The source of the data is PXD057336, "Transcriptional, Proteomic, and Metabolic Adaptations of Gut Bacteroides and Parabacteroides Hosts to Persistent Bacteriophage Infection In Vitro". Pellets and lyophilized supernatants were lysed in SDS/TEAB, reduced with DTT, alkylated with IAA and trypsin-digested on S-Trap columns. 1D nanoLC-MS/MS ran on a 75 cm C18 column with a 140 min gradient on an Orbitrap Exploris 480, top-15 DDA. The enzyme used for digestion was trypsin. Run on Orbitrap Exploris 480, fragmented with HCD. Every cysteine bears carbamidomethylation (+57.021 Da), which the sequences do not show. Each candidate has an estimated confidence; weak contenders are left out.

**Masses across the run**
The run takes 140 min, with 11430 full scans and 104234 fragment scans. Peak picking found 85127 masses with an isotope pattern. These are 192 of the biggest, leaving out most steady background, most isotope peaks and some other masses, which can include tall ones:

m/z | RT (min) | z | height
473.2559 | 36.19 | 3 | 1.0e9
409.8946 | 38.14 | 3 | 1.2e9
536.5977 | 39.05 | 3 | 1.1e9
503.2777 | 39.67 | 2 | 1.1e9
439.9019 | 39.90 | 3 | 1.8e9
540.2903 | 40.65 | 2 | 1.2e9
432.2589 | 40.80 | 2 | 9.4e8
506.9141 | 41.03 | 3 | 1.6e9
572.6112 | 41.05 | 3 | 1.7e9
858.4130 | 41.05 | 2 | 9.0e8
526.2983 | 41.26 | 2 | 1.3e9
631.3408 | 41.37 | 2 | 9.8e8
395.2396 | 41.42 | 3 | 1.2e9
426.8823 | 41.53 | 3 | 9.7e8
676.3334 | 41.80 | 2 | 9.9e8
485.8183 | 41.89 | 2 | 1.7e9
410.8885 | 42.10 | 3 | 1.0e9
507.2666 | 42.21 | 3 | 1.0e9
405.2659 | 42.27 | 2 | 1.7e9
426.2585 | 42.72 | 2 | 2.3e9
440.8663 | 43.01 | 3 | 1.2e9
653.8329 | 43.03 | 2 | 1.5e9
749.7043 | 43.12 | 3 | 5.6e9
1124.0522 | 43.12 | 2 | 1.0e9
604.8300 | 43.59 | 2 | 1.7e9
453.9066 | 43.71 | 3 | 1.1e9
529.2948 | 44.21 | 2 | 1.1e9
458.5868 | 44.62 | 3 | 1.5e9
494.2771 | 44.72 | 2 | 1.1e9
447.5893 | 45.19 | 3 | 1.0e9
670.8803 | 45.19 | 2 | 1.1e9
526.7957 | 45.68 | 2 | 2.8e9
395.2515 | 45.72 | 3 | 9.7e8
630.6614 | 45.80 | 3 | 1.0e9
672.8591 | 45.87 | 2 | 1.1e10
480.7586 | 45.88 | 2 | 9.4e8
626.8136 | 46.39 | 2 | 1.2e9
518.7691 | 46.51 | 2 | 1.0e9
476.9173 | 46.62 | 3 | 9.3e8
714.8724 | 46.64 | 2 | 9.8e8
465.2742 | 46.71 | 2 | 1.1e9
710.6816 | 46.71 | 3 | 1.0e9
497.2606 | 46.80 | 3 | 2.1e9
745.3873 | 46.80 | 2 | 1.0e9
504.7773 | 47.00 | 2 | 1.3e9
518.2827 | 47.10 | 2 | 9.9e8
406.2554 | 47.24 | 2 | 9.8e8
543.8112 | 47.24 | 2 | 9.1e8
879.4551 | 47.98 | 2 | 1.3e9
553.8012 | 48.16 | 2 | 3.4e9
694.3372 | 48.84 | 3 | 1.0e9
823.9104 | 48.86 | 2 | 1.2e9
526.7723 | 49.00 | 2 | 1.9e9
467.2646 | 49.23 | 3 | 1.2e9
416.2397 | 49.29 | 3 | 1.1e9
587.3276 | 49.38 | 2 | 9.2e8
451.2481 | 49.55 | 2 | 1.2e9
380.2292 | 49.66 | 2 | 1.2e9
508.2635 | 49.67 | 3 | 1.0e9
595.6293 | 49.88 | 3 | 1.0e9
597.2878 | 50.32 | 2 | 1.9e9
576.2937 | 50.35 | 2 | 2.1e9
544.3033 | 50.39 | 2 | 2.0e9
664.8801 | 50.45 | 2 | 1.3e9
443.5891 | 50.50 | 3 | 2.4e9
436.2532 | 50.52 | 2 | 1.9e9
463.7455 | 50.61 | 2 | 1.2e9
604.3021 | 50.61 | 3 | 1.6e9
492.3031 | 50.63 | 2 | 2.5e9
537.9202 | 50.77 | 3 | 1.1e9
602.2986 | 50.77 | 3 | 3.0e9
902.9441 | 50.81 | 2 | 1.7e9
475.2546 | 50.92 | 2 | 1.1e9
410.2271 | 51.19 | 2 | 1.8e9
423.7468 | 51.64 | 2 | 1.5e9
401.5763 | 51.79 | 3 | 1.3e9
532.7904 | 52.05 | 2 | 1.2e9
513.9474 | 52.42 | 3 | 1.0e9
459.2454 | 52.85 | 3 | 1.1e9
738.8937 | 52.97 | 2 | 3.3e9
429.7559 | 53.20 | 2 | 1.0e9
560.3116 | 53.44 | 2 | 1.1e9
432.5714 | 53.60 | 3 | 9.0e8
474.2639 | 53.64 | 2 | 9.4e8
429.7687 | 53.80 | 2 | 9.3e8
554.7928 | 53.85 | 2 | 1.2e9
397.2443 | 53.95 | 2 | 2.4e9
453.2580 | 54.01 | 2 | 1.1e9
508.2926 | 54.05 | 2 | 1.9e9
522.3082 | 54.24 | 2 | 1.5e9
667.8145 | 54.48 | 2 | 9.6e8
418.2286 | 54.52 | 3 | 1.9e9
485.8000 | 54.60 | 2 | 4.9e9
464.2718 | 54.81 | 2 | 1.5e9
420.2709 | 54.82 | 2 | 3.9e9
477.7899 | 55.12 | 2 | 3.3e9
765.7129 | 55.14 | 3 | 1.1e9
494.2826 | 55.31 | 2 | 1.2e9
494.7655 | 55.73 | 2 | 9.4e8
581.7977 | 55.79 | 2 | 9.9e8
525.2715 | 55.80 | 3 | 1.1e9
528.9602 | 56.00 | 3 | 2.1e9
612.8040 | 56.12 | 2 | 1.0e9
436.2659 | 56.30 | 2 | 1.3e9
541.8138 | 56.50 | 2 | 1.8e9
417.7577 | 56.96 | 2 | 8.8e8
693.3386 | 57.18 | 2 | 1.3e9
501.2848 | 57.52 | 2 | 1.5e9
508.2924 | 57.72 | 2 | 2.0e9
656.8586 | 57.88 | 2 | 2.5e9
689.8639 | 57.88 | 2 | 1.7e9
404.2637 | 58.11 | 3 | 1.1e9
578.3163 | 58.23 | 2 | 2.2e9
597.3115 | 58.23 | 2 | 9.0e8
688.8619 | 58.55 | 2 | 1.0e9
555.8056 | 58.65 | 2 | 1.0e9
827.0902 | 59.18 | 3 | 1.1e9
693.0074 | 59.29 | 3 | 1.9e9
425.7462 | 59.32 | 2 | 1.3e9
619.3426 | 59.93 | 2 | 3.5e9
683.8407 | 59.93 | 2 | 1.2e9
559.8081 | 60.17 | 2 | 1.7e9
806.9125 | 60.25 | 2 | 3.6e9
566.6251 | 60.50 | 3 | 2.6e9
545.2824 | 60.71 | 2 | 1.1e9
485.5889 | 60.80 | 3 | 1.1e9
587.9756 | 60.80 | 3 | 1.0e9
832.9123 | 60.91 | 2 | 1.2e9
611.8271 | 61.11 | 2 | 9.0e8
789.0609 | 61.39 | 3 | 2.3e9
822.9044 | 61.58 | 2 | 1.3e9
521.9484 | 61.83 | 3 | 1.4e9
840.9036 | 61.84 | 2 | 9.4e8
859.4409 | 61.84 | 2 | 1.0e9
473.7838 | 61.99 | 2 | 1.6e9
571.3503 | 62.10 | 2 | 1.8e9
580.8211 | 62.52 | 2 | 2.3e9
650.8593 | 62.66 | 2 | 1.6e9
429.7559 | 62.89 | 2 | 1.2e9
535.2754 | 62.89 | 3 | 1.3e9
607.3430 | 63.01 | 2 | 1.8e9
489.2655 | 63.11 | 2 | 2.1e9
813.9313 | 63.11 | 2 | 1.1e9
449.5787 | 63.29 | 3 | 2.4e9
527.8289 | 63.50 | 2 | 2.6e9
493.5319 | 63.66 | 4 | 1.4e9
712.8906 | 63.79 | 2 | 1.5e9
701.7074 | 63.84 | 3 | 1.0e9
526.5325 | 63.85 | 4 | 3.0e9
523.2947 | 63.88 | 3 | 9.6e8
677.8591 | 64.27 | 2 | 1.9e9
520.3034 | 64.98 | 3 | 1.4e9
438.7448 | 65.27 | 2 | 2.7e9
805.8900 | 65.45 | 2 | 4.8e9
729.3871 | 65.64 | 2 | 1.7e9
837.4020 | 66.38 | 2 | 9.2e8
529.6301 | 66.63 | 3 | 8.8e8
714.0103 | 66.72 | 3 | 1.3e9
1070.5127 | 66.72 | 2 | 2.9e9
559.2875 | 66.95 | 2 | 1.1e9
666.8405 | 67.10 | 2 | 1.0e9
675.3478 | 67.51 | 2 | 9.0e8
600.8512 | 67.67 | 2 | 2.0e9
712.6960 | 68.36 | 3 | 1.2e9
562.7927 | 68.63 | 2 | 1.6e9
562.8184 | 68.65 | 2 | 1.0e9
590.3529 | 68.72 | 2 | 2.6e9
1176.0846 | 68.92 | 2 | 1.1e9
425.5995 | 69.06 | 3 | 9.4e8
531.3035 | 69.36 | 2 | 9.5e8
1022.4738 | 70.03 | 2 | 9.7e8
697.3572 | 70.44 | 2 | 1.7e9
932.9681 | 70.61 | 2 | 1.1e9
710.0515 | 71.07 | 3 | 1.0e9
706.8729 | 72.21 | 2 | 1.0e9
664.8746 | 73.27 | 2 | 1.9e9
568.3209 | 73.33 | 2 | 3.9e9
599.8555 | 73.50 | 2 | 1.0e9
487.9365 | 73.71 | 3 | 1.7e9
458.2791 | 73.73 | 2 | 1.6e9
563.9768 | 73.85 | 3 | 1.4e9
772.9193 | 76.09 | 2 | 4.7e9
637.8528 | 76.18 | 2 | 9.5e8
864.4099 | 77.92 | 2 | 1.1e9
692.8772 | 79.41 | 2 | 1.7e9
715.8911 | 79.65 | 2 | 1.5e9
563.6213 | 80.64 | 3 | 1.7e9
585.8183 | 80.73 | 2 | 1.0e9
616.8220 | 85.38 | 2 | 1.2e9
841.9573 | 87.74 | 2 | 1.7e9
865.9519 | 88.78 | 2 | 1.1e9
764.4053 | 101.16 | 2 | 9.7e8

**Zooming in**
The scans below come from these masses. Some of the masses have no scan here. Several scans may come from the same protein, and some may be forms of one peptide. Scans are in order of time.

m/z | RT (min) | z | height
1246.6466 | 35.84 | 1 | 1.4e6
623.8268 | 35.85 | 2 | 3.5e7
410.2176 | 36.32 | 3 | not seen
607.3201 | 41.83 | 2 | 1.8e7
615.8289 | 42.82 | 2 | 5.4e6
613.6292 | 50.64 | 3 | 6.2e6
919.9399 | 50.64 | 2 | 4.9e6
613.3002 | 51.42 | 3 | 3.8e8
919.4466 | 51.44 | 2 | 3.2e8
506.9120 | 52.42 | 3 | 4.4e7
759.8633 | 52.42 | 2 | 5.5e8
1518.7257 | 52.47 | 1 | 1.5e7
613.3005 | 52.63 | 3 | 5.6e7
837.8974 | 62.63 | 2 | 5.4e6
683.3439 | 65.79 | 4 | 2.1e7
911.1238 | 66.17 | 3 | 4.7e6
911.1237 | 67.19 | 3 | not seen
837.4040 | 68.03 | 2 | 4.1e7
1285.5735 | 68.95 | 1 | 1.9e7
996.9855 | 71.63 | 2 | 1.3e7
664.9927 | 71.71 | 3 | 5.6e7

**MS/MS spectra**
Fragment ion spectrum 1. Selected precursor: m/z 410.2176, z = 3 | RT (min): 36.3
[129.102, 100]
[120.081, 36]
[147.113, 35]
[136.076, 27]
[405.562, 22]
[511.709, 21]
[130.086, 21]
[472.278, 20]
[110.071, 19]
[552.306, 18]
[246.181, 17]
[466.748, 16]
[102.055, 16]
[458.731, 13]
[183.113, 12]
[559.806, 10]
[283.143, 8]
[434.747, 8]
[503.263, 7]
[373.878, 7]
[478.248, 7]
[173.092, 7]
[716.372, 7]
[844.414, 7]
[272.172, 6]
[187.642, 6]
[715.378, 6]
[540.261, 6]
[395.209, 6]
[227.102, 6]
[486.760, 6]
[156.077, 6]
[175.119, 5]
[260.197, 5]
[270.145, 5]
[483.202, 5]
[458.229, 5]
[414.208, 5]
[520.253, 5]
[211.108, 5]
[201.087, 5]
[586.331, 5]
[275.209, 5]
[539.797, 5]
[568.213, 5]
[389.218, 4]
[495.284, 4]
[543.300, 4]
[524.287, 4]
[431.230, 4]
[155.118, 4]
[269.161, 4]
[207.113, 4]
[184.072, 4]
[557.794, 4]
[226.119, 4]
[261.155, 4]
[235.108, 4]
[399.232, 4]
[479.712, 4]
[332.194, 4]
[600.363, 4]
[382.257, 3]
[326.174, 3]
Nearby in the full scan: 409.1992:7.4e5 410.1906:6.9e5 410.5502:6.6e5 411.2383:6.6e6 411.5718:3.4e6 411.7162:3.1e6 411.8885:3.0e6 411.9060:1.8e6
Marked peaks: 147.11 -> y1 +K | 246.18 -> y2 +V | 472.28 -> y4 +PE | 431.23 -> y7 2+ +NM[+15.9949]K | 466.75 -> y8 2+ +A | 557.79 -> y10 2+ +S[-18.0106]L | 184.07 -> b2 +NS[-18.0106] | 129.10 -> y1-H2O | 130.09 -> y1-NH3 | 399.23 -> y7-CH4SO 2+ | 434.75 -> y8-CH4SO 2+ | 458.23 -> y8-NH3 2+ | 156.08 -> a2 | 269.16 -> a3 | 326.17 -> int(PEV) | 102.06 -> imm E
Candidate peptides:
#1 NS[-18.0106]LANM[+15.9949]KPEVK, probability 90%

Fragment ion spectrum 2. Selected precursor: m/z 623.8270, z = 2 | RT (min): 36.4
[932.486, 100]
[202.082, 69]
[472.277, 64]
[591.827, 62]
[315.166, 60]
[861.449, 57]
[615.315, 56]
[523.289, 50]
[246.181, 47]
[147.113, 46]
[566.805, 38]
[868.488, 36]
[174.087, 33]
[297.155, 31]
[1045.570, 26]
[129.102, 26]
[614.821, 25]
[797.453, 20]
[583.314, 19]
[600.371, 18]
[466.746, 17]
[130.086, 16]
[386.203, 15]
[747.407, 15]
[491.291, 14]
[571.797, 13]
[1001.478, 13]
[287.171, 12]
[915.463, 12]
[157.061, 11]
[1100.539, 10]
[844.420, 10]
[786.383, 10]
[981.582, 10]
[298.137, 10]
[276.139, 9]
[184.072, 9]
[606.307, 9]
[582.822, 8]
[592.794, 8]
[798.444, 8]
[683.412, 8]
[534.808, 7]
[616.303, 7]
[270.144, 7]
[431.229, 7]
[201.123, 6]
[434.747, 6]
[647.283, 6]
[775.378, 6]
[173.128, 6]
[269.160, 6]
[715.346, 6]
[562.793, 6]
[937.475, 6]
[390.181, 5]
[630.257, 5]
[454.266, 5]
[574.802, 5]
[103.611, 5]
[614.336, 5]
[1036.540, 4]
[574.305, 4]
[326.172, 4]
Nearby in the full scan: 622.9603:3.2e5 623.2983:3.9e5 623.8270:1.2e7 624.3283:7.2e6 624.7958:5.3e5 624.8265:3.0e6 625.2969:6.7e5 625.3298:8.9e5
Compared with scan 1, this peptide measures about 18.01 Da heavier. Shared peaks include scan 1's y1, y2, y4, y7 2+ and y8 2+. Moved by the same mass, divided by the ion's charge: scan 1's b2 to 202.08, y10 2+ to 566.81.
Marked peaks: 147.11 -> y1 +K | 246.18 -> y2 +V | 472.28 -> y4 +PE | 600.37 -> y5 +K | 747.41 -> y6 +M[+15.9949] | 861.45 -> y7 +N | 431.23 -> y7 2+ | 932.49 -> y8 +A | 466.75 -> y8 2+ | 1045.57 -> y9 +L | 523.29 -> y9 2+ | 566.81 -> y10 2+ +S | 202.08 -> b2 +NS | 315.17 -> b3 +L | 386.20 -> b4 +A | 647.28 -> b6 +NM[+15.9949] | 775.38 -> b7 +K | 1001.48 -> b9 +PE | 1100.54 -> b10 +V | 129.10 -> y1-H2O | 130.09 -> y1-NH3 | 454.27 -> y4-H2O | 683.41 -> y6-CH4SO | 797.45 -> y7-CH4SO | 844.42 -> y7-NH3 | 868.49 -> y8-CH4SO | 915.46 -> y8-NH3 | 434.75 -> y8-CH4SO 2+ | 491.29 -> y9-CH4SO 2+ | 534.81 -> y10-CH4SO 2+ | 184.07 -> b2-H2O | 297.16 -> b3-H2O | 298.14 -> b3-NH3 | 630.26 -> b6-NH3 | 937.48 -> b9-CH4SO | 1036.54 -> b10-CH4SO | 174.09 -> a2 | 287.17 -> a3 | 591.83 -> p-CH4SO 2+ | 614.82 -> p-H2O 2+ | 615.32 -> p-NH3 2+ | 173.13 -> int(SL-CO) | 201.12 -> int(SL) | 276.14 -> int(M[+15.9949]K) | 326.17 -> int(PEV) | 390.18 -> int(NM[+15.9949]K)
Candidate peptides:
#1 NSLANM[+15.9949]KPEVK, probability 99%

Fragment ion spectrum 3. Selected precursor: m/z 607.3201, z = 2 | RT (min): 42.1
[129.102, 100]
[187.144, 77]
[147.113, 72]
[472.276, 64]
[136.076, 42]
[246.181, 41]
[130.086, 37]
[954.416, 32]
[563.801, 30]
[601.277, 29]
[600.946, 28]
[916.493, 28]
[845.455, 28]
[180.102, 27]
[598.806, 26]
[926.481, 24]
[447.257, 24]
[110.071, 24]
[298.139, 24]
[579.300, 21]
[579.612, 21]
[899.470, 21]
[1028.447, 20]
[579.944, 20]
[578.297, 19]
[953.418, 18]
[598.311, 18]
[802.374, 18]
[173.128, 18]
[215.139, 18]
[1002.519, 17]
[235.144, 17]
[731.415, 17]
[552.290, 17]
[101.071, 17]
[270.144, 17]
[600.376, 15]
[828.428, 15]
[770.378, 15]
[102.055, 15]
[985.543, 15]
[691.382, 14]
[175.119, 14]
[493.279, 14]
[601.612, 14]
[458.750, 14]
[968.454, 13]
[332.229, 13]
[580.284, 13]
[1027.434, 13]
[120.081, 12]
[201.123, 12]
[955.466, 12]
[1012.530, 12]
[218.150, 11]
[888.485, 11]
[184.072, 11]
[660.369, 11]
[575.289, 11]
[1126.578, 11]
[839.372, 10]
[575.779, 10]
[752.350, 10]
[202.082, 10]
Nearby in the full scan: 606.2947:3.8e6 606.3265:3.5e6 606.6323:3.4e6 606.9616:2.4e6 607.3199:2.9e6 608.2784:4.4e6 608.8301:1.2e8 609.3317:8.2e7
Marked peaks: -
Candidate peptides: unidentified

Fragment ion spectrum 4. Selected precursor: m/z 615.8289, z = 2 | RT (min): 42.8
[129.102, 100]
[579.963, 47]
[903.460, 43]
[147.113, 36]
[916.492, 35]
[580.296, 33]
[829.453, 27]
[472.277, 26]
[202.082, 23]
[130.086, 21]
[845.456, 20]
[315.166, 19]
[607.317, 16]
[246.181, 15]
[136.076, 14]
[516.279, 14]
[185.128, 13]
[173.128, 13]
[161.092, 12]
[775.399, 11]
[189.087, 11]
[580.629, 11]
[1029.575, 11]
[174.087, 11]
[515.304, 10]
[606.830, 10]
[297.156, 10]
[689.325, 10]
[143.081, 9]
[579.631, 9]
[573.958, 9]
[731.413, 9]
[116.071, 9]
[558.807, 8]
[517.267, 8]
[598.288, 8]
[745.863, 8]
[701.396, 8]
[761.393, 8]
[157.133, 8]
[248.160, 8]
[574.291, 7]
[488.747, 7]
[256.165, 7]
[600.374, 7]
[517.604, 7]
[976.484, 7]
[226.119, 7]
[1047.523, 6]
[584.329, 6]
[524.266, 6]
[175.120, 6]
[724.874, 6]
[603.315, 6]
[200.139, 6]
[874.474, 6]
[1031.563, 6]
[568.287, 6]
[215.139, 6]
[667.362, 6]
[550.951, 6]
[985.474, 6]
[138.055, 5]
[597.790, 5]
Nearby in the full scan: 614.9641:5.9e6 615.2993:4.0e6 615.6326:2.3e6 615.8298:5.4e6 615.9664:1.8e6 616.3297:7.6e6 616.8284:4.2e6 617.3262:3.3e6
Against scan 2, the neutral mass is about 16.00 Da lighter. Recurring here: that scan's b2, b3, y1, y2, y4 and y5. Moved by the same mass: scan 2's b9 to 985.47, y6 to 731.41, y7 to 845.46, y8 to 916.49, y9 to 1029.58.
Marked peaks: 147.11 -> y1 +K | 246.18 -> y2 +V | 472.28 -> y4 +PE | 600.37 -> y5 +K | 731.41 -> y6 +M | 845.46 -> y7 +N | 916.49 -> y8 +A | 1029.58 -> y9 +L | 558.81 -> y10 2+ +S | 202.08 -> b2 +NS | 315.17 -> b3 +L | 985.47 -> b9 | 129.10 -> y1-H2O | 130.09 -> y1-NH3 | 297.16 -> b3-H2O | 174.09 -> a2 | 606.83 -> p-H2O 2+ | 607.32 -> p-NH3 2+
Candidate peptides:
#1 NSLANMKPEVK, probability 99%
Another precursor seems to contribute: LAAM[+15.9949]GAQNAQLK [z=2] - 185.13 -> b2 | 256.17 -> b3 | 701.40 -> y6 | 829.45 -> y8 | 976.48 -> y9 | 1047.52 -> y10

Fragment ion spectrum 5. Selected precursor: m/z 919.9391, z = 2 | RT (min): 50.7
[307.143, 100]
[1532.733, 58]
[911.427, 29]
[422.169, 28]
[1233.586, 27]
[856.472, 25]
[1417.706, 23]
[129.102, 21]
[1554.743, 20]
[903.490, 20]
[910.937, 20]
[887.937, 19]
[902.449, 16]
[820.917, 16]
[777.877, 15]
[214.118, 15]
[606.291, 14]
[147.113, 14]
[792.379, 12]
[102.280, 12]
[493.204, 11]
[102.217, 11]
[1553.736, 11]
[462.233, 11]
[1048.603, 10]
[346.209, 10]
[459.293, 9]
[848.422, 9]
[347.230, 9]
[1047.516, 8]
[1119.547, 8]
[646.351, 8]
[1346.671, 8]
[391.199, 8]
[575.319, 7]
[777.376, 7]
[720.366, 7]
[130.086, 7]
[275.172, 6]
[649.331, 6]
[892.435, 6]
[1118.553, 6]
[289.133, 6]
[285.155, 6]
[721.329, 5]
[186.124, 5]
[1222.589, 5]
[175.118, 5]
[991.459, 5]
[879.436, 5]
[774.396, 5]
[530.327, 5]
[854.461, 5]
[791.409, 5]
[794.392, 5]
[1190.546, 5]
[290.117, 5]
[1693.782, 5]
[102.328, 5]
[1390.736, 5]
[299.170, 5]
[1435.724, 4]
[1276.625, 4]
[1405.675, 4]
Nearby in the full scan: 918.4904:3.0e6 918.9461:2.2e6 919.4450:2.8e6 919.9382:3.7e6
Marked peaks: 147.11 -> y1 +K | 307.14 -> y2 +C | 422.17 -> y3 +N[+0.9840] | 493.20 -> y4 +A | 606.29 -> y5 +L | 991.46 -> y9 | 1190.55 -> y11 +AQ | 649.33 -> b5 | 720.37 -> b6 +A | 848.42 -> b7 +Q | 1047.52 -> b9 +AQ | 1118.55 -> b10 +A | 1233.59 -> b11 +D | 1346.67 -> b12 +L | 1417.71 -> b13 +A | 1532.73 -> b14 +N[+0.9840] | 129.10 -> y1-H2O | 130.09 -> y1-NH3 | 289.13 -> y2-H2O | 290.12 -> y2-NH3 | 910.94 -> p-H2O 2+ | 911.43 -> p-NH3 2+ | 1119.55 -> b10 iso1
Candidate peptides:
#1 YRSELAQAQADLAN[+0.9840]CK, probability 99%

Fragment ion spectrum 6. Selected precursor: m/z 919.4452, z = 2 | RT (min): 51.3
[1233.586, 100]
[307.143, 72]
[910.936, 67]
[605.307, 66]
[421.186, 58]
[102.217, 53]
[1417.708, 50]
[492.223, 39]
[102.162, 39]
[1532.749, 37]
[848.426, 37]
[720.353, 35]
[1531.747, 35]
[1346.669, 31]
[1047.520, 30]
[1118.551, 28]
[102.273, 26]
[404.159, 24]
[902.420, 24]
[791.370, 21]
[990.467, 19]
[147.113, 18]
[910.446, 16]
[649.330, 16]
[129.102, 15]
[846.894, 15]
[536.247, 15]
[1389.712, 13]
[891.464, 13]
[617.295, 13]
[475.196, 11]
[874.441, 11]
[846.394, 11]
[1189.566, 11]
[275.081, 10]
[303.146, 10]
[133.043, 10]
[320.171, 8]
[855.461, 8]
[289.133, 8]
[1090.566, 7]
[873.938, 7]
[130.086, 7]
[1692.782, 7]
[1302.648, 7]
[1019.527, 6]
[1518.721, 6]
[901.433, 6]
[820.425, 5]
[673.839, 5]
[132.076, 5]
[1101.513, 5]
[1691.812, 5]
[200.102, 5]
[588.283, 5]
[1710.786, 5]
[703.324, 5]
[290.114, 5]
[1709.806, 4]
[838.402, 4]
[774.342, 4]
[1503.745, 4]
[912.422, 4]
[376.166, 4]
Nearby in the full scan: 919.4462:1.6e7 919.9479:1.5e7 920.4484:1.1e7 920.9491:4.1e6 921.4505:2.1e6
Against scan 5, this peptide measures about 0.99 Da lighter. Shared peaks include that scan's b7, b9, b10, b11, b12, b13, y1 and y2. Moved by the same mass: scan 5's b14 to 1531.75, y3 to 421.19, y4 to 492.22, y5 to 605.31, y9 to 990.47.
Marked peaks: 147.11 -> y1 +K | 307.14 -> y2 +C | 421.19 -> y3 +N | 492.22 -> y4 +A | 605.31 -> y5 +L | 791.37 -> y7 +AD | 990.47 -> y9 +AQ | 1189.57 -> y11 +AQ | 1302.65 -> y12 +L | 1518.72 -> y14 +SE | 320.17 -> b2 +YR | 536.25 -> b4 +SE | 649.33 -> b5 +L | 848.43 -> b7 +AQ | 1047.52 -> b9 +AQ | 1118.55 -> b10 +A | 1233.59 -> b11 +D | 617.30 -> b11 2+ | 1346.67 -> b12 +L | 673.84 -> b12 2+ | 1417.71 -> b13 +A | 1531.75 -> b14 +N | 846.39 -> b15 2+ +C | 129.10 -> y1-H2O | 130.09 -> y1-NH3 | 289.13 -> y2-H2O | 290.11 -> y2-NH3 | 404.16 -> y3-NH3 | 475.20 -> y4-NH3 | 588.28 -> y5-NH3 | 774.34 -> y7-NH3 | 303.15 -> b2-NH3 | 820.43 -> a7 | 1019.53 -> a9 | 1090.57 -> a10 | 1389.71 -> a13 | 1503.75 -> a14 | 910.45 -> p-H2O 2+ | 910.94 -> p-NH3 2+ | 200.10 -> int(AQ) | 275.08 -> int(NC) | 133.04 -> imm C(cam) | 846.89 -> b15 2+ iso1 | 1532.75 -> b14 iso1
Candidate peptides:
#1 YRSELAQAQADLANCK, probability 99%

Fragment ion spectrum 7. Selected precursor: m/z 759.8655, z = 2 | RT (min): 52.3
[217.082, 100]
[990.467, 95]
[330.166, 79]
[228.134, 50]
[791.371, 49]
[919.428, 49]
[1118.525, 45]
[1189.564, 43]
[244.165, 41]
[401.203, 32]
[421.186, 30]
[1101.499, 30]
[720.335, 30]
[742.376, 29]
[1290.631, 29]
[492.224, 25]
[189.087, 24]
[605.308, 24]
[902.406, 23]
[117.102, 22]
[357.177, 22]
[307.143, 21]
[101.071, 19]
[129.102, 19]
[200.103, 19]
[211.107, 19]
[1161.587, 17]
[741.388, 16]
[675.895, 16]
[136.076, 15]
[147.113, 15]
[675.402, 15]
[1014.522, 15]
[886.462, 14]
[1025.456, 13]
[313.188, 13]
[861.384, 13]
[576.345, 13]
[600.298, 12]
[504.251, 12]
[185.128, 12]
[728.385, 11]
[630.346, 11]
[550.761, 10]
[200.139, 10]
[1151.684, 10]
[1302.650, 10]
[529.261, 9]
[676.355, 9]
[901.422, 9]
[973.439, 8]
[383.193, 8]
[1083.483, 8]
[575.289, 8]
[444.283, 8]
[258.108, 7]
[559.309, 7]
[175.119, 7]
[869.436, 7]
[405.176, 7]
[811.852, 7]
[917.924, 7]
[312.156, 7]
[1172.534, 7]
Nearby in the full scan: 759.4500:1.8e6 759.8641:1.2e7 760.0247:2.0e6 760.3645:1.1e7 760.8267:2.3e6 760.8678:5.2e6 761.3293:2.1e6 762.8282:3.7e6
Compared with scan 6, the neutral mass is about 319.16 Da lighter. The peaks in common include scan 6's y2, y3, y4, y5, y7, y9, y11 and y12. Shifted by that mass: scan 6's b4 to 217.08 (b2 here), b5 to 330.17 (b3 here), b7 to 529.26 (b5 here).
Marked peaks: 147.11 -> y1 +K | 307.14 -> y2 +C | 421.19 -> y3 +N | 492.22 -> y4 +A | 605.31 -> y5 +L | 720.34 -> y6 +D | 791.37 -> y7 +A | 919.43 -> y8 +Q | 990.47 -> y9 +A | 1118.53 -> y10 +Q | 1189.56 -> y11 +A | 1302.65 -> y12 +L | 217.08 -> b2 +SE | 330.17 -> b3 +L | 401.20 -> b4 +A | 529.26 -> b5 +Q | 600.30 -> b6 +A | 129.10 -> y1-H2O | 901.42 -> y8-H2O | 902.41 -> y8-NH3 | 973.44 -> y9-NH3 | 1101.50 -> y10-NH3 | 550.76 -> y10-H2O 2+ | 1172.53 -> y11-NH3 | 312.16 -> b3-H2O | 383.19 -> b4-H2O | 189.09 -> a2 | 185.13 -> int(LA) | 200.10 -> int(AQ) | 313.19 -> int(LAQ) | 101.07 -> imm Q
Candidate peptides:
#1 SELAQAQADLANCK, probability 99%
Another precursor seems to contribute: VQEFQQQADSLPK [z=2] - 228.13 -> b2 | 244.17 -> y2 | 357.18 -> b3 | 444.28 -> y4 | 559.31 -> y5 | 630.35 -> y6 | 886.46 -> y8 | 1014.52 -> y9 | 1161.59 -> y10 | 1290.63 -> y11

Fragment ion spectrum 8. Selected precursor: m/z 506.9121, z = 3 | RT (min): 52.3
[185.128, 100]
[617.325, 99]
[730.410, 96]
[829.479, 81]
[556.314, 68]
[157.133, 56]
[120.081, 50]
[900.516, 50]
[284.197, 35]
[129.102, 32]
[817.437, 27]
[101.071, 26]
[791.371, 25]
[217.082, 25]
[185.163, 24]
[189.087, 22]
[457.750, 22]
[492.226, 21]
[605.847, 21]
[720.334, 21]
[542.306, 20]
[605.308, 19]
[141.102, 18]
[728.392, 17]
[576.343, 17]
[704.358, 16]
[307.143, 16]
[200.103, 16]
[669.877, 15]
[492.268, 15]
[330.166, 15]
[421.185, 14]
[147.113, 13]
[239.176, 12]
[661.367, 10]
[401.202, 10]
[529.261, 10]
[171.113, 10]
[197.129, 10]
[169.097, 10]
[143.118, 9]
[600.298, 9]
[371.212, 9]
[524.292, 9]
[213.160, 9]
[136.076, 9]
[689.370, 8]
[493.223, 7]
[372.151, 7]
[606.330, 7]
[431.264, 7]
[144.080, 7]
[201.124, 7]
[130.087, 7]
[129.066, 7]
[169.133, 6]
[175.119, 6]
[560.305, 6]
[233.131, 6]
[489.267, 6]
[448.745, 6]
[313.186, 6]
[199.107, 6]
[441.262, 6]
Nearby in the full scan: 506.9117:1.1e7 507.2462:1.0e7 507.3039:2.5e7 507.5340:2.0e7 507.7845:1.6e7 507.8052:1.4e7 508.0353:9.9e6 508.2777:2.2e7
Same neutral mass as scan 7, in a different charge state and at about the same time. Shared peaks include scan 7's b6, y1, y2, y3, y4, y5, y6 and y7.
Marked peaks: 147.11 -> y1 +K | 307.14 -> y2 +C | 421.19 -> y3 +N | 492.23 -> y4 +A | 605.31 -> y5 +L | 720.33 -> y6 +D | 791.37 -> y7 +A | 217.08 -> b2 +SE | 330.17 -> b3 +L | 401.20 -> b4 +A | 529.26 -> b5 +Q | 600.30 -> b6 +A | 129.10 -> y1-H2O | 130.09 -> y1-NH3 | 189.09 -> a2 | 101.07 -> imm Q
Candidate peptides:
#1 SELAQAQADLANCK, probability 99%
Another precursor seems to contribute: IAVIGENAVK [z=2] - 185.13 -> b2 | 284.20 -> b3 | 431.26 -> y4 | 560.31 -> y5 | 617.33 -> y6 | 730.41 -> y7 | 829.48 -> y8 | 900.52 -> y9

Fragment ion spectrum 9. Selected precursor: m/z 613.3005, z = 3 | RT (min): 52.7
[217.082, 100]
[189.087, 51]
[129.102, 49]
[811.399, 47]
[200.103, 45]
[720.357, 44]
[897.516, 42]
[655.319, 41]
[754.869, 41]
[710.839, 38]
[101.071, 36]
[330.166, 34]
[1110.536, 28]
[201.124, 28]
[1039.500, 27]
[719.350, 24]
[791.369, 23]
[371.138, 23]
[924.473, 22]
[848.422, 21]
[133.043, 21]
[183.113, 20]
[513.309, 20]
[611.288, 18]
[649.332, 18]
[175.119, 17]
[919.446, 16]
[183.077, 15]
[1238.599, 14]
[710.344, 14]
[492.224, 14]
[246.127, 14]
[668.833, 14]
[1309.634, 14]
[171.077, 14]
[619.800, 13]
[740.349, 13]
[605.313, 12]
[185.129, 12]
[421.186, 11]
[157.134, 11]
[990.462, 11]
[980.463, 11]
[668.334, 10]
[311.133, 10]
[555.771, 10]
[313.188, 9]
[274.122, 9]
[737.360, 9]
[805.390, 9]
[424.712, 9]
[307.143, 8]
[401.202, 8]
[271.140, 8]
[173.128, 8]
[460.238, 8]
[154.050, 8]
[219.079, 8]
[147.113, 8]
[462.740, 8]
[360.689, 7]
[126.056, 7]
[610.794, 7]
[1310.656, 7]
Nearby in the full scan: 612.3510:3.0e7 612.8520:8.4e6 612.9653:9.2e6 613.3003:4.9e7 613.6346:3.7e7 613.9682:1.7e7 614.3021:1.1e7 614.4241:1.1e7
The same neutral mass as scan 6, in a different charge state. Recurring here: that scan's b7, y1, y2, y3, y4, y5, y7 and y9.
Marked peaks: 147.11 -> y1 +K | 307.14 -> y2 +C | 421.19 -> y3 +N | 492.22 -> y4 +A | 605.31 -> y5 +L | 791.37 -> y7 +AD | 990.46 -> y9 +AQ | 649.33 -> b5 | 720.36 -> b6 +A | 360.69 -> b6 2+ | 848.42 -> b7 +Q | 424.71 -> b7 2+ | 919.45 -> b8 +A | 460.24 -> b8 2+ | 129.10 -> y1-H2O | 101.07 -> imm Q | 133.04 -> imm C(cam)
Candidate peptides:
#1 YRSELAQAQADLANCK, probability 99%

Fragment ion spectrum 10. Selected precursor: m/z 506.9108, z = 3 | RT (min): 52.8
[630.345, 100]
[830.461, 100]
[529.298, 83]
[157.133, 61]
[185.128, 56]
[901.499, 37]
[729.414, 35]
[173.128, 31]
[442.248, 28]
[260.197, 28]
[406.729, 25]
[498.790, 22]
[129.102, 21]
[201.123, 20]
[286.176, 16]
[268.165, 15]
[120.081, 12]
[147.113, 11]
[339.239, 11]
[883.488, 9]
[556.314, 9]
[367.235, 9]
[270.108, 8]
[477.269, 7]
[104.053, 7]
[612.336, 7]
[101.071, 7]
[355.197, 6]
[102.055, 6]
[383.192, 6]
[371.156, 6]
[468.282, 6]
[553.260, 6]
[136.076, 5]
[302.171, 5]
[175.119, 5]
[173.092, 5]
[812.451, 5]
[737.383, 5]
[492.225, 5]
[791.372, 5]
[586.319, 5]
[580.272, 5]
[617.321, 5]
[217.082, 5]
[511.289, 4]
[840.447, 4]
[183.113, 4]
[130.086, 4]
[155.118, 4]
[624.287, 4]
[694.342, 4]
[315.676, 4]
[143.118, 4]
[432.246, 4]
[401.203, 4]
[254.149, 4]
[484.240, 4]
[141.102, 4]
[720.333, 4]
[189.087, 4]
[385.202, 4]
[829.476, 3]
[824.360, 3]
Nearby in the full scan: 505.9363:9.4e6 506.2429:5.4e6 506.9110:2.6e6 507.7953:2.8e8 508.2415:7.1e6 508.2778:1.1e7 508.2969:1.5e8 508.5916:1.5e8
Same precursor as scan 8 and at about the same time. Shared peaks include that scan's b2, b4, y1, y4, y6 and y7.
Marked peaks: 147.11 -> y1 +K | 492.23 -> y4 +ANC | 720.33 -> y6 +DL | 791.37 -> y7 +A | 217.08 -> b2 +SE | 401.20 -> b4 +LA | 129.10 -> y1-H2O | 130.09 -> y1-NH3 | 383.19 -> b4-H2O | 189.09 -> a2 | 302.17 -> a3 | 101.07 -> imm Q | 102.06 -> imm E
Candidate peptides:
#1 SELAQAQADLANCK, probability 90%
Another precursor seems to contribute: LATVTPGDLK [z=2] - 185.13 -> b2 | 260.20 -> y2 | 286.18 -> b3 | 432.25 -> y4 | 529.30 -> y5 | 630.35 -> y6 | 729.41 -> y7 | 830.46 -> y8 | 901.50 -> y9

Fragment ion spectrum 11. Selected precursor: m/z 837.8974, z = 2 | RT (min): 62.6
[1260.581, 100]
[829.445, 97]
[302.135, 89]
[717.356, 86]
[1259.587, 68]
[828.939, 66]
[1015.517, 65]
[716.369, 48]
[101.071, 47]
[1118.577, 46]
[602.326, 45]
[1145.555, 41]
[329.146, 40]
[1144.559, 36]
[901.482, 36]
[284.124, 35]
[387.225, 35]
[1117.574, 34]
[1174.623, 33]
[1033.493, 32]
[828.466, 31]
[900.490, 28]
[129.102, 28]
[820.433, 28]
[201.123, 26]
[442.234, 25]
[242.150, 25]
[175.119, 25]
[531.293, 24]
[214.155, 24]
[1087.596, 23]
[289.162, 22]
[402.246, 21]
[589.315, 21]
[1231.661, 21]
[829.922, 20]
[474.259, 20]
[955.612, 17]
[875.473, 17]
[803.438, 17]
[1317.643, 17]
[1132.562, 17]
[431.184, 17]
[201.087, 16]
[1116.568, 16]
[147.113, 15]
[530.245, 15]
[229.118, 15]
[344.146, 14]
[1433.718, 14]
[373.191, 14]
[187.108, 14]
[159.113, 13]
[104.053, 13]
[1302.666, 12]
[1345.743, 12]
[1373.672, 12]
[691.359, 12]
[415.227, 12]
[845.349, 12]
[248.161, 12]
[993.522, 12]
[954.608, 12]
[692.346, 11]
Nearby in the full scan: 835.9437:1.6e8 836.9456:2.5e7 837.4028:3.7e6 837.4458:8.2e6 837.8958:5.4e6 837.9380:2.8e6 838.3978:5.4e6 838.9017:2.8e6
Marked peaks: 175.12 -> y1 +R | 289.16 -> y2 +N | 402.25 -> y3 +I | 531.29 -> y4 +E | 602.33 -> y5 +A | 716.37 -> y6 +N | 829.45 -> y7 +I | 900.49 -> y8 +A | 1015.52 -> y9 +D | 1144.56 -> y10 +E | 1259.59 -> y11 +D | 187.11 -> b2 +VS | 302.14 -> b3 +D | 530.25 -> b5 +ID | 845.35 -> b8 +EDA | 442.23 -> y8-NH3 2+ | 284.12 -> b3-H2O | 159.11 -> a2 | 344.15 -> int(DID) | 1145.56 -> y10 iso1 | 1260.58 -> y11 iso1
Candidate peptides:
#1 VSDIDEDAINAEINR selected as M+1, probability 90%

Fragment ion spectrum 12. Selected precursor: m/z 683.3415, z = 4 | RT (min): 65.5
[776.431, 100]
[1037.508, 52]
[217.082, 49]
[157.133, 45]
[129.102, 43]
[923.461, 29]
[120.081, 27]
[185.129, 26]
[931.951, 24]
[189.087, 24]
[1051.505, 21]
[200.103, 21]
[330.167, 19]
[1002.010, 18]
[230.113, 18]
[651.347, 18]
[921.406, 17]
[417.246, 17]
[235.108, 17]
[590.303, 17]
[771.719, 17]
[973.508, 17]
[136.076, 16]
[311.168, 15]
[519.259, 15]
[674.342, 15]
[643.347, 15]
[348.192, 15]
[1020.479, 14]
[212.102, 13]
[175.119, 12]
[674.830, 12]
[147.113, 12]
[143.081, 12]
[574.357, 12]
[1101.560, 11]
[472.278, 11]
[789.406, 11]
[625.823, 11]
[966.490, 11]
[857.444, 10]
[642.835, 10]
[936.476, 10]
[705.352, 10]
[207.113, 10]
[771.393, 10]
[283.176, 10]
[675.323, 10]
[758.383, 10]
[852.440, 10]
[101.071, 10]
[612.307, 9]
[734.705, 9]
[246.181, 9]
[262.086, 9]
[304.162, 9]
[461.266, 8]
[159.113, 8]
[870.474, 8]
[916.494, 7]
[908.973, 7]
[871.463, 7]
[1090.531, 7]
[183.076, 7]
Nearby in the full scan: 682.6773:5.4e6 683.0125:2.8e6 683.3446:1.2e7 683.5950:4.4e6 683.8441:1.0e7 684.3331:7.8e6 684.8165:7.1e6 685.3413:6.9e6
Relative to scan 7, this peptide measures about 1211.62 Da heavier. Recurring here: that scan's b2, b3 and y1.
Marked peaks: 147.11 -> y1 +K | 246.18 -> y2 +V | 472.28 -> y4 +PE | 916.49 -> y8 | 852.44 -> y15 2+ | 908.97 -> y16 2+ +L | 966.49 -> y17 2+ +D | 1002.01 -> y18 2+ +A | 1101.56 -> y20 2+ +AQ | 734.71 -> y20 3+ | 217.08 -> b2 +SE | 330.17 -> b3 +L | 129.10 -> y1-H2O | 189.09 -> a2 | 101.07 -> imm Q
Candidate peptides:
#1 SELAQAQADLANCKNSLANMKPEVK, probability 90%

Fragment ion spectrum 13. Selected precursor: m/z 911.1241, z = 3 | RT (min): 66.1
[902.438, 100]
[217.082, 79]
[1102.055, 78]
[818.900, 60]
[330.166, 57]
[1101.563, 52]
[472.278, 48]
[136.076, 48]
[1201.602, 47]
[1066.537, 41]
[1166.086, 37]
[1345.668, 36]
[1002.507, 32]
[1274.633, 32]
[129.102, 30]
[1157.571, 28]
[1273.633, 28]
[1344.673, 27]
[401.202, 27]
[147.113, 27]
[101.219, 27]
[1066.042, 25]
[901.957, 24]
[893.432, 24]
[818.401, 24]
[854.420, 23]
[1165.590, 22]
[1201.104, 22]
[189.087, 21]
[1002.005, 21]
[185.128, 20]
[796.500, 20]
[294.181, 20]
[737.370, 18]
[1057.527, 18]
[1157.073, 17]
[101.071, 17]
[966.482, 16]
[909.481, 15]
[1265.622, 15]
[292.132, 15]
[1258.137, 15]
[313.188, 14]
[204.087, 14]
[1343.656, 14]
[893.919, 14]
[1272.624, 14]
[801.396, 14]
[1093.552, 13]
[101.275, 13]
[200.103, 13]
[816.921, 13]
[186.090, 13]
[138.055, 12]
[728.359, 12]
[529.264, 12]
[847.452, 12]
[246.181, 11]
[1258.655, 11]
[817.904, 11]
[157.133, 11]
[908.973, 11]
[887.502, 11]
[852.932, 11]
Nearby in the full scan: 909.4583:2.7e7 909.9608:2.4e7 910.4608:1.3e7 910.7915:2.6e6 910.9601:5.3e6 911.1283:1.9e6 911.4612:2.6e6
Marked peaks: 147.11 -> y1 +K | 246.18 -> y2 +V | 472.28 -> y4 +PE | 816.92 -> y14 2+ | 908.97 -> y16 2+ +LA | 966.48 -> y17 2+ +D | 1002.01 -> y18 2+ +A | 1066.04 -> y19 2+ +Q | 1101.56 -> y20 2+ +A | 1165.59 -> y21 2+ +Q | 1201.10 -> y22 2+ +A | 217.08 -> b2 +SE | 330.17 -> b3 +L | 401.20 -> b4 +A | 529.26 -> b5 +Q | 728.36 -> b7 +AQ | 129.10 -> y1-H2O | 1057.53 -> y19-NH3 2+ | 1157.07 -> y21-NH3 2+ | 189.09 -> a2 | 313.19 -> int(LAQ) | 101.07 -> imm Q | 909.48 -> y16 2+ iso1 | 1002.51 -> y18 2+ iso1 | 1066.54 -> y19 2+ iso1 | 1102.06 -> y20 2+ iso1 | 1157.57 -> y21-NH3 2+ iso1 | 1166.09 -> y21 2+ iso1 | 1201.60 -> y22 2+ iso1
Candidate peptides:
#1 SELAQAQADLANCKNSLANMKPEVK selected as M+1, probability 95%

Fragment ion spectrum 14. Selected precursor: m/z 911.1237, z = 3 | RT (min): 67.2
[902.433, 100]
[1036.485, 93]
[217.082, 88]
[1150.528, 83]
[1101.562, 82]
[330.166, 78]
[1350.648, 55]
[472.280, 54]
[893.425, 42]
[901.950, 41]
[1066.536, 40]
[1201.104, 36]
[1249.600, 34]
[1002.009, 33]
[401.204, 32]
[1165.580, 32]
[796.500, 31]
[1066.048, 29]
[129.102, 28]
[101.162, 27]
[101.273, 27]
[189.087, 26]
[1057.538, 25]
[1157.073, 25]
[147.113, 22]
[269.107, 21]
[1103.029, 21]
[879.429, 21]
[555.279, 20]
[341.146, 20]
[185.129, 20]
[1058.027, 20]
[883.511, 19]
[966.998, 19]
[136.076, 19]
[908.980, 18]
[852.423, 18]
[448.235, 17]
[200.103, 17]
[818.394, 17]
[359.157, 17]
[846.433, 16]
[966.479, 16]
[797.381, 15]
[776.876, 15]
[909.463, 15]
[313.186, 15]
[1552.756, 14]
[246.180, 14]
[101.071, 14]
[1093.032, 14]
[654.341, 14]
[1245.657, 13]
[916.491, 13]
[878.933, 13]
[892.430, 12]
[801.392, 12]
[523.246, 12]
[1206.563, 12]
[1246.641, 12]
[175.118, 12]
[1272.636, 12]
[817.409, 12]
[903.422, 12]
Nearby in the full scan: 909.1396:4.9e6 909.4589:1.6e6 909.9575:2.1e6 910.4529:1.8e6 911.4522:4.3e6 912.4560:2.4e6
Marked peaks: 147.11 -> y1 +K | 246.18 -> y2 +V | 472.28 -> y4 +PE | 916.49 -> y8 | 852.42 -> y15 2+ | 908.98 -> y16 2+ +L | 966.48 -> y17 2+ +D | 1002.01 -> y18 2+ +A | 1066.05 -> y19 2+ +Q | 1101.56 -> y20 2+ +A | 1165.58 -> y21 2+ +Q | 1201.10 -> y22 2+ +A | 217.08 -> b2 +SE | 330.17 -> b3 +L | 401.20 -> b4 +A | 129.10 -> y1-H2O | 1057.54 -> y19-NH3 2+ | 1093.03 -> y20-NH3 2+ | 1157.07 -> y21-NH3 2+ | 189.09 -> a2 | 313.19 -> int(LAQ) | 101.07 -> imm Q
Candidate peptides:
#1 SELAQAQADLANCKNSLANMKPEVK selected as M+1, probability 99%

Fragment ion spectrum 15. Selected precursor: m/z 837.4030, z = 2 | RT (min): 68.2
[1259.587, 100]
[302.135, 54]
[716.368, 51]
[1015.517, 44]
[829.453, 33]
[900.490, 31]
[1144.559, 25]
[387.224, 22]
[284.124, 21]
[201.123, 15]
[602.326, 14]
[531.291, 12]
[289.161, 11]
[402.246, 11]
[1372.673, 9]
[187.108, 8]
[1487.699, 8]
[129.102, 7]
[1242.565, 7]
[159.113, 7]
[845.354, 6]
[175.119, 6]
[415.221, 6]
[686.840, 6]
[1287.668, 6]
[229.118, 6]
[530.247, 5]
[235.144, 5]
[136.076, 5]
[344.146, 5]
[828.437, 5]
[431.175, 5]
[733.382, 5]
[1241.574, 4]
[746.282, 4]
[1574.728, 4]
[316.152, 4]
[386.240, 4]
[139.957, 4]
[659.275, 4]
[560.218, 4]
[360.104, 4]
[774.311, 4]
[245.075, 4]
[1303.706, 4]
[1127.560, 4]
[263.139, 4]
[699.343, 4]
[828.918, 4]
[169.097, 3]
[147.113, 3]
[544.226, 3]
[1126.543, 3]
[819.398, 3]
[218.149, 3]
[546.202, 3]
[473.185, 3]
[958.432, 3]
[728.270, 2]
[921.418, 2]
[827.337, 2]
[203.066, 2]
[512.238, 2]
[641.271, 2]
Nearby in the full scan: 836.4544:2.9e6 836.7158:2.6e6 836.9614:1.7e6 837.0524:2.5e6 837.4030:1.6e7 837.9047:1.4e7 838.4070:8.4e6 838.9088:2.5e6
Marked peaks: 175.12 -> y1 +R | 289.16 -> y2 +N | 402.25 -> y3 +I | 531.29 -> y4 +E | 602.33 -> y5 +A | 716.37 -> y6 +N | 829.45 -> y7 +I | 900.49 -> y8 +A | 1015.52 -> y9 +D | 1144.56 -> y10 +E | 1259.59 -> y11 +D | 1372.67 -> y12 +I | 686.84 -> y12 2+ | 1487.70 -> y13 +D | 1574.73 -> y14 +S | 187.11 -> b2 +VS | 302.14 -> b3 +D | 415.22 -> b4 +I | 530.25 -> b5 +D | 774.31 -> b7 +ED | 845.35 -> b8 +A | 958.43 -> b9 +I | 699.34 -> y6-NH3 | 1126.54 -> y10-H2O | 1241.57 -> y11-H2O | 1242.57 -> y11-NH3 | 169.10 -> b2-H2O | 284.12 -> b3-H2O | 512.24 -> b5-H2O | 641.27 -> b6-H2O | 827.34 -> b8-H2O | 159.11 -> a2 | 387.22 -> a4 | 201.12 -> int(DI-CO) | 203.07 -> int(SD) | 229.12 -> int(DI) | 245.08 -> int(DE) | 316.15 -> int(SDI) | 344.15 -> int(DID) | 360.10 -> int(DED) | 431.18 -> int(SDID) | 473.19 -> int(DIDE)
Candidate peptides:
#1 VSDIDEDAINAEINR, probability 99%

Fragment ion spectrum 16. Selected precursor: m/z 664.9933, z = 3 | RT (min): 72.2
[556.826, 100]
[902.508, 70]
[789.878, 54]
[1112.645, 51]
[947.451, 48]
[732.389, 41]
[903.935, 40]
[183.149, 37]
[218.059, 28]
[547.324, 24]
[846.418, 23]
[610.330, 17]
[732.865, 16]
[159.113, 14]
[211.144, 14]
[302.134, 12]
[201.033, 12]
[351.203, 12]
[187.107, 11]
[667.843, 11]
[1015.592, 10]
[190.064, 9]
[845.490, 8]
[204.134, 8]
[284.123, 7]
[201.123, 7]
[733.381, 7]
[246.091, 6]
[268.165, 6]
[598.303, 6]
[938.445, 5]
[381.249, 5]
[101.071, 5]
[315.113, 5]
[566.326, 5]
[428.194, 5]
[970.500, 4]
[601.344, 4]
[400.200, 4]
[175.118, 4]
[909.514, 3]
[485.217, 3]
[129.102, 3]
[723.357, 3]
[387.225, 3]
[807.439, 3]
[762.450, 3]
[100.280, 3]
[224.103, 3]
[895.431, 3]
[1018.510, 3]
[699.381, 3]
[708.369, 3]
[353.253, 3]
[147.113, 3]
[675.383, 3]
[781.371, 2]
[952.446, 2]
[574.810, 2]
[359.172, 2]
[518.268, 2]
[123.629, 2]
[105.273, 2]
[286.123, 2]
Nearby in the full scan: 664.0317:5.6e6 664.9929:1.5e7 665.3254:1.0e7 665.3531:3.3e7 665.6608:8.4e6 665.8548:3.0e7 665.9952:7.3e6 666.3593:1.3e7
Against scan 15, the neutral mass is about 319.17 Da heavier. Recurring here: scan 15's b2, b3 and y1. Shifted by that mass, divided by the ion's charge: scan 15's y12 2+ to 846.42 (y14 2+ here).
Marked peaks: 175.12 -> y1 +R | 518.27 -> y8 2+ | 574.81 -> y9 2+ +I | 610.33 -> y10 2+ +A | 667.84 -> y11 2+ +D | 789.88 -> y13 2+ +DE | 846.42 -> y14 2+ +I | 903.94 -> y15 2+ +D | 947.45 -> y16 2+ +S | 187.11 -> b2 +VS | 302.13 -> b3 +D | 1018.51 -> y8-NH3 | 723.36 -> y12-H2O 2+ | 781.37 -> y13-NH3 2+ | 938.45 -> y16-H2O 2+ | 284.12 -> b3-H2O | 159.11 -> a2
Candidate peptides:
#1 VSDIDEDAINAEINRYR, probability 99%
Another precursor seems to contribute: GCPIGLGQPVFGK [z=2] - 147.11 -> y1 | 204.13 -> y2 | 218.06 -> b2 | 315.11 -> b3 | 351.20 -> y3 | 428.19 -> b4 | 485.22 -> b5 | 547.32 -> y5 | 598.30 -> b6 | 675.38 -> y6 | 845.49 -> y8 | 902.51 -> y9 | 1015.59 -> y10 | 1112.65 -> y11

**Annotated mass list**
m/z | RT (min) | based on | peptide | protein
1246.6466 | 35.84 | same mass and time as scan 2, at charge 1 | NSLANM[+15.9949]KPEVK | OmpA family protein (A0A3E4I2T6)
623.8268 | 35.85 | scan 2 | NSLANM[+15.9949]KPEVK | OmpA family protein (A0A3E4I2T6)
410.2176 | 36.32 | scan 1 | NS[-18.0106]LANM[+15.9949]KPEVK | OmpA family protein (A0A3E4I2T6)
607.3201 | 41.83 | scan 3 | unknown | -
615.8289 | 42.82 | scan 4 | NSLANMKPEVK | OmpA family protein (A0A3E4I2T6)
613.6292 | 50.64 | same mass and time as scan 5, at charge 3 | YRSELAQAQADLAN[+0.9840]CK | OmpA family protein (A0A3E4I2T6)
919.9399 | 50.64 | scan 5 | YRSELAQAQADLAN[+0.9840]CK | OmpA family protein (A0A3E4I2T6)
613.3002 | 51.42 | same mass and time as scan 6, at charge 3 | YRSELAQAQADLANCK | OmpA family protein (A0A3E4I2T6)
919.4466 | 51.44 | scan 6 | YRSELAQAQADLANCK | OmpA family protein (A0A3E4I2T6)
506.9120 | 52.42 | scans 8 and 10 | SELAQAQADLANCK | OmpA family protein (A0A3E4I2T6)
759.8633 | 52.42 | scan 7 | SELAQAQADLANCK | OmpA family protein (A0A3E4I2T6)
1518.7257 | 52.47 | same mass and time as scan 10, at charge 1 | SELAQAQADLANCK | OmpA family protein (A0A3E4I2T6)
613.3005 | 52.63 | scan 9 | YRSELAQAQADLANCK | OmpA family protein (A0A3E4I2T6)
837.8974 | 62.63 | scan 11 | VSDIDEDAINAEINR selected as M+1 | OmpA family protein (A0A3E4I2T6)
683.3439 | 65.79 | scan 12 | SELAQAQADLANCKNSLANMKPEVK | OmpA family protein (A0A3E4I2T6)
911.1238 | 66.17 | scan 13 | SELAQAQADLANCKNSLANMKPEVK selected as M+1 | OmpA family protein (A0A3E4I2T6)
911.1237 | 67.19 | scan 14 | SELAQAQADLANCKNSLANMKPEVK selected as M+1 | OmpA family protein (A0A3E4I2T6)
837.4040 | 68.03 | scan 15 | VSDIDEDAINAEINR | OmpA family protein (A0A3E4I2T6)
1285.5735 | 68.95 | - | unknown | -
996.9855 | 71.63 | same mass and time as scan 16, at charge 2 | VSDIDEDAINAEINRYR | OmpA family protein (A0A3E4I2T6)
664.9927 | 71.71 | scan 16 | VSDIDEDAINAEINRYR | OmpA family protein (A0A3E4I2T6)

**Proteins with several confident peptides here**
- Scans 1, 2, 4, 5, 6, 7, 8, 9, 10, 11, 12, 13, 14, 15 and 16: 6 peptides of OmpA family protein (DWX27_06550, A0A3E4I2T6, Bacteroides intestinalis). These scans cover residues 233-274 of its 385 residues.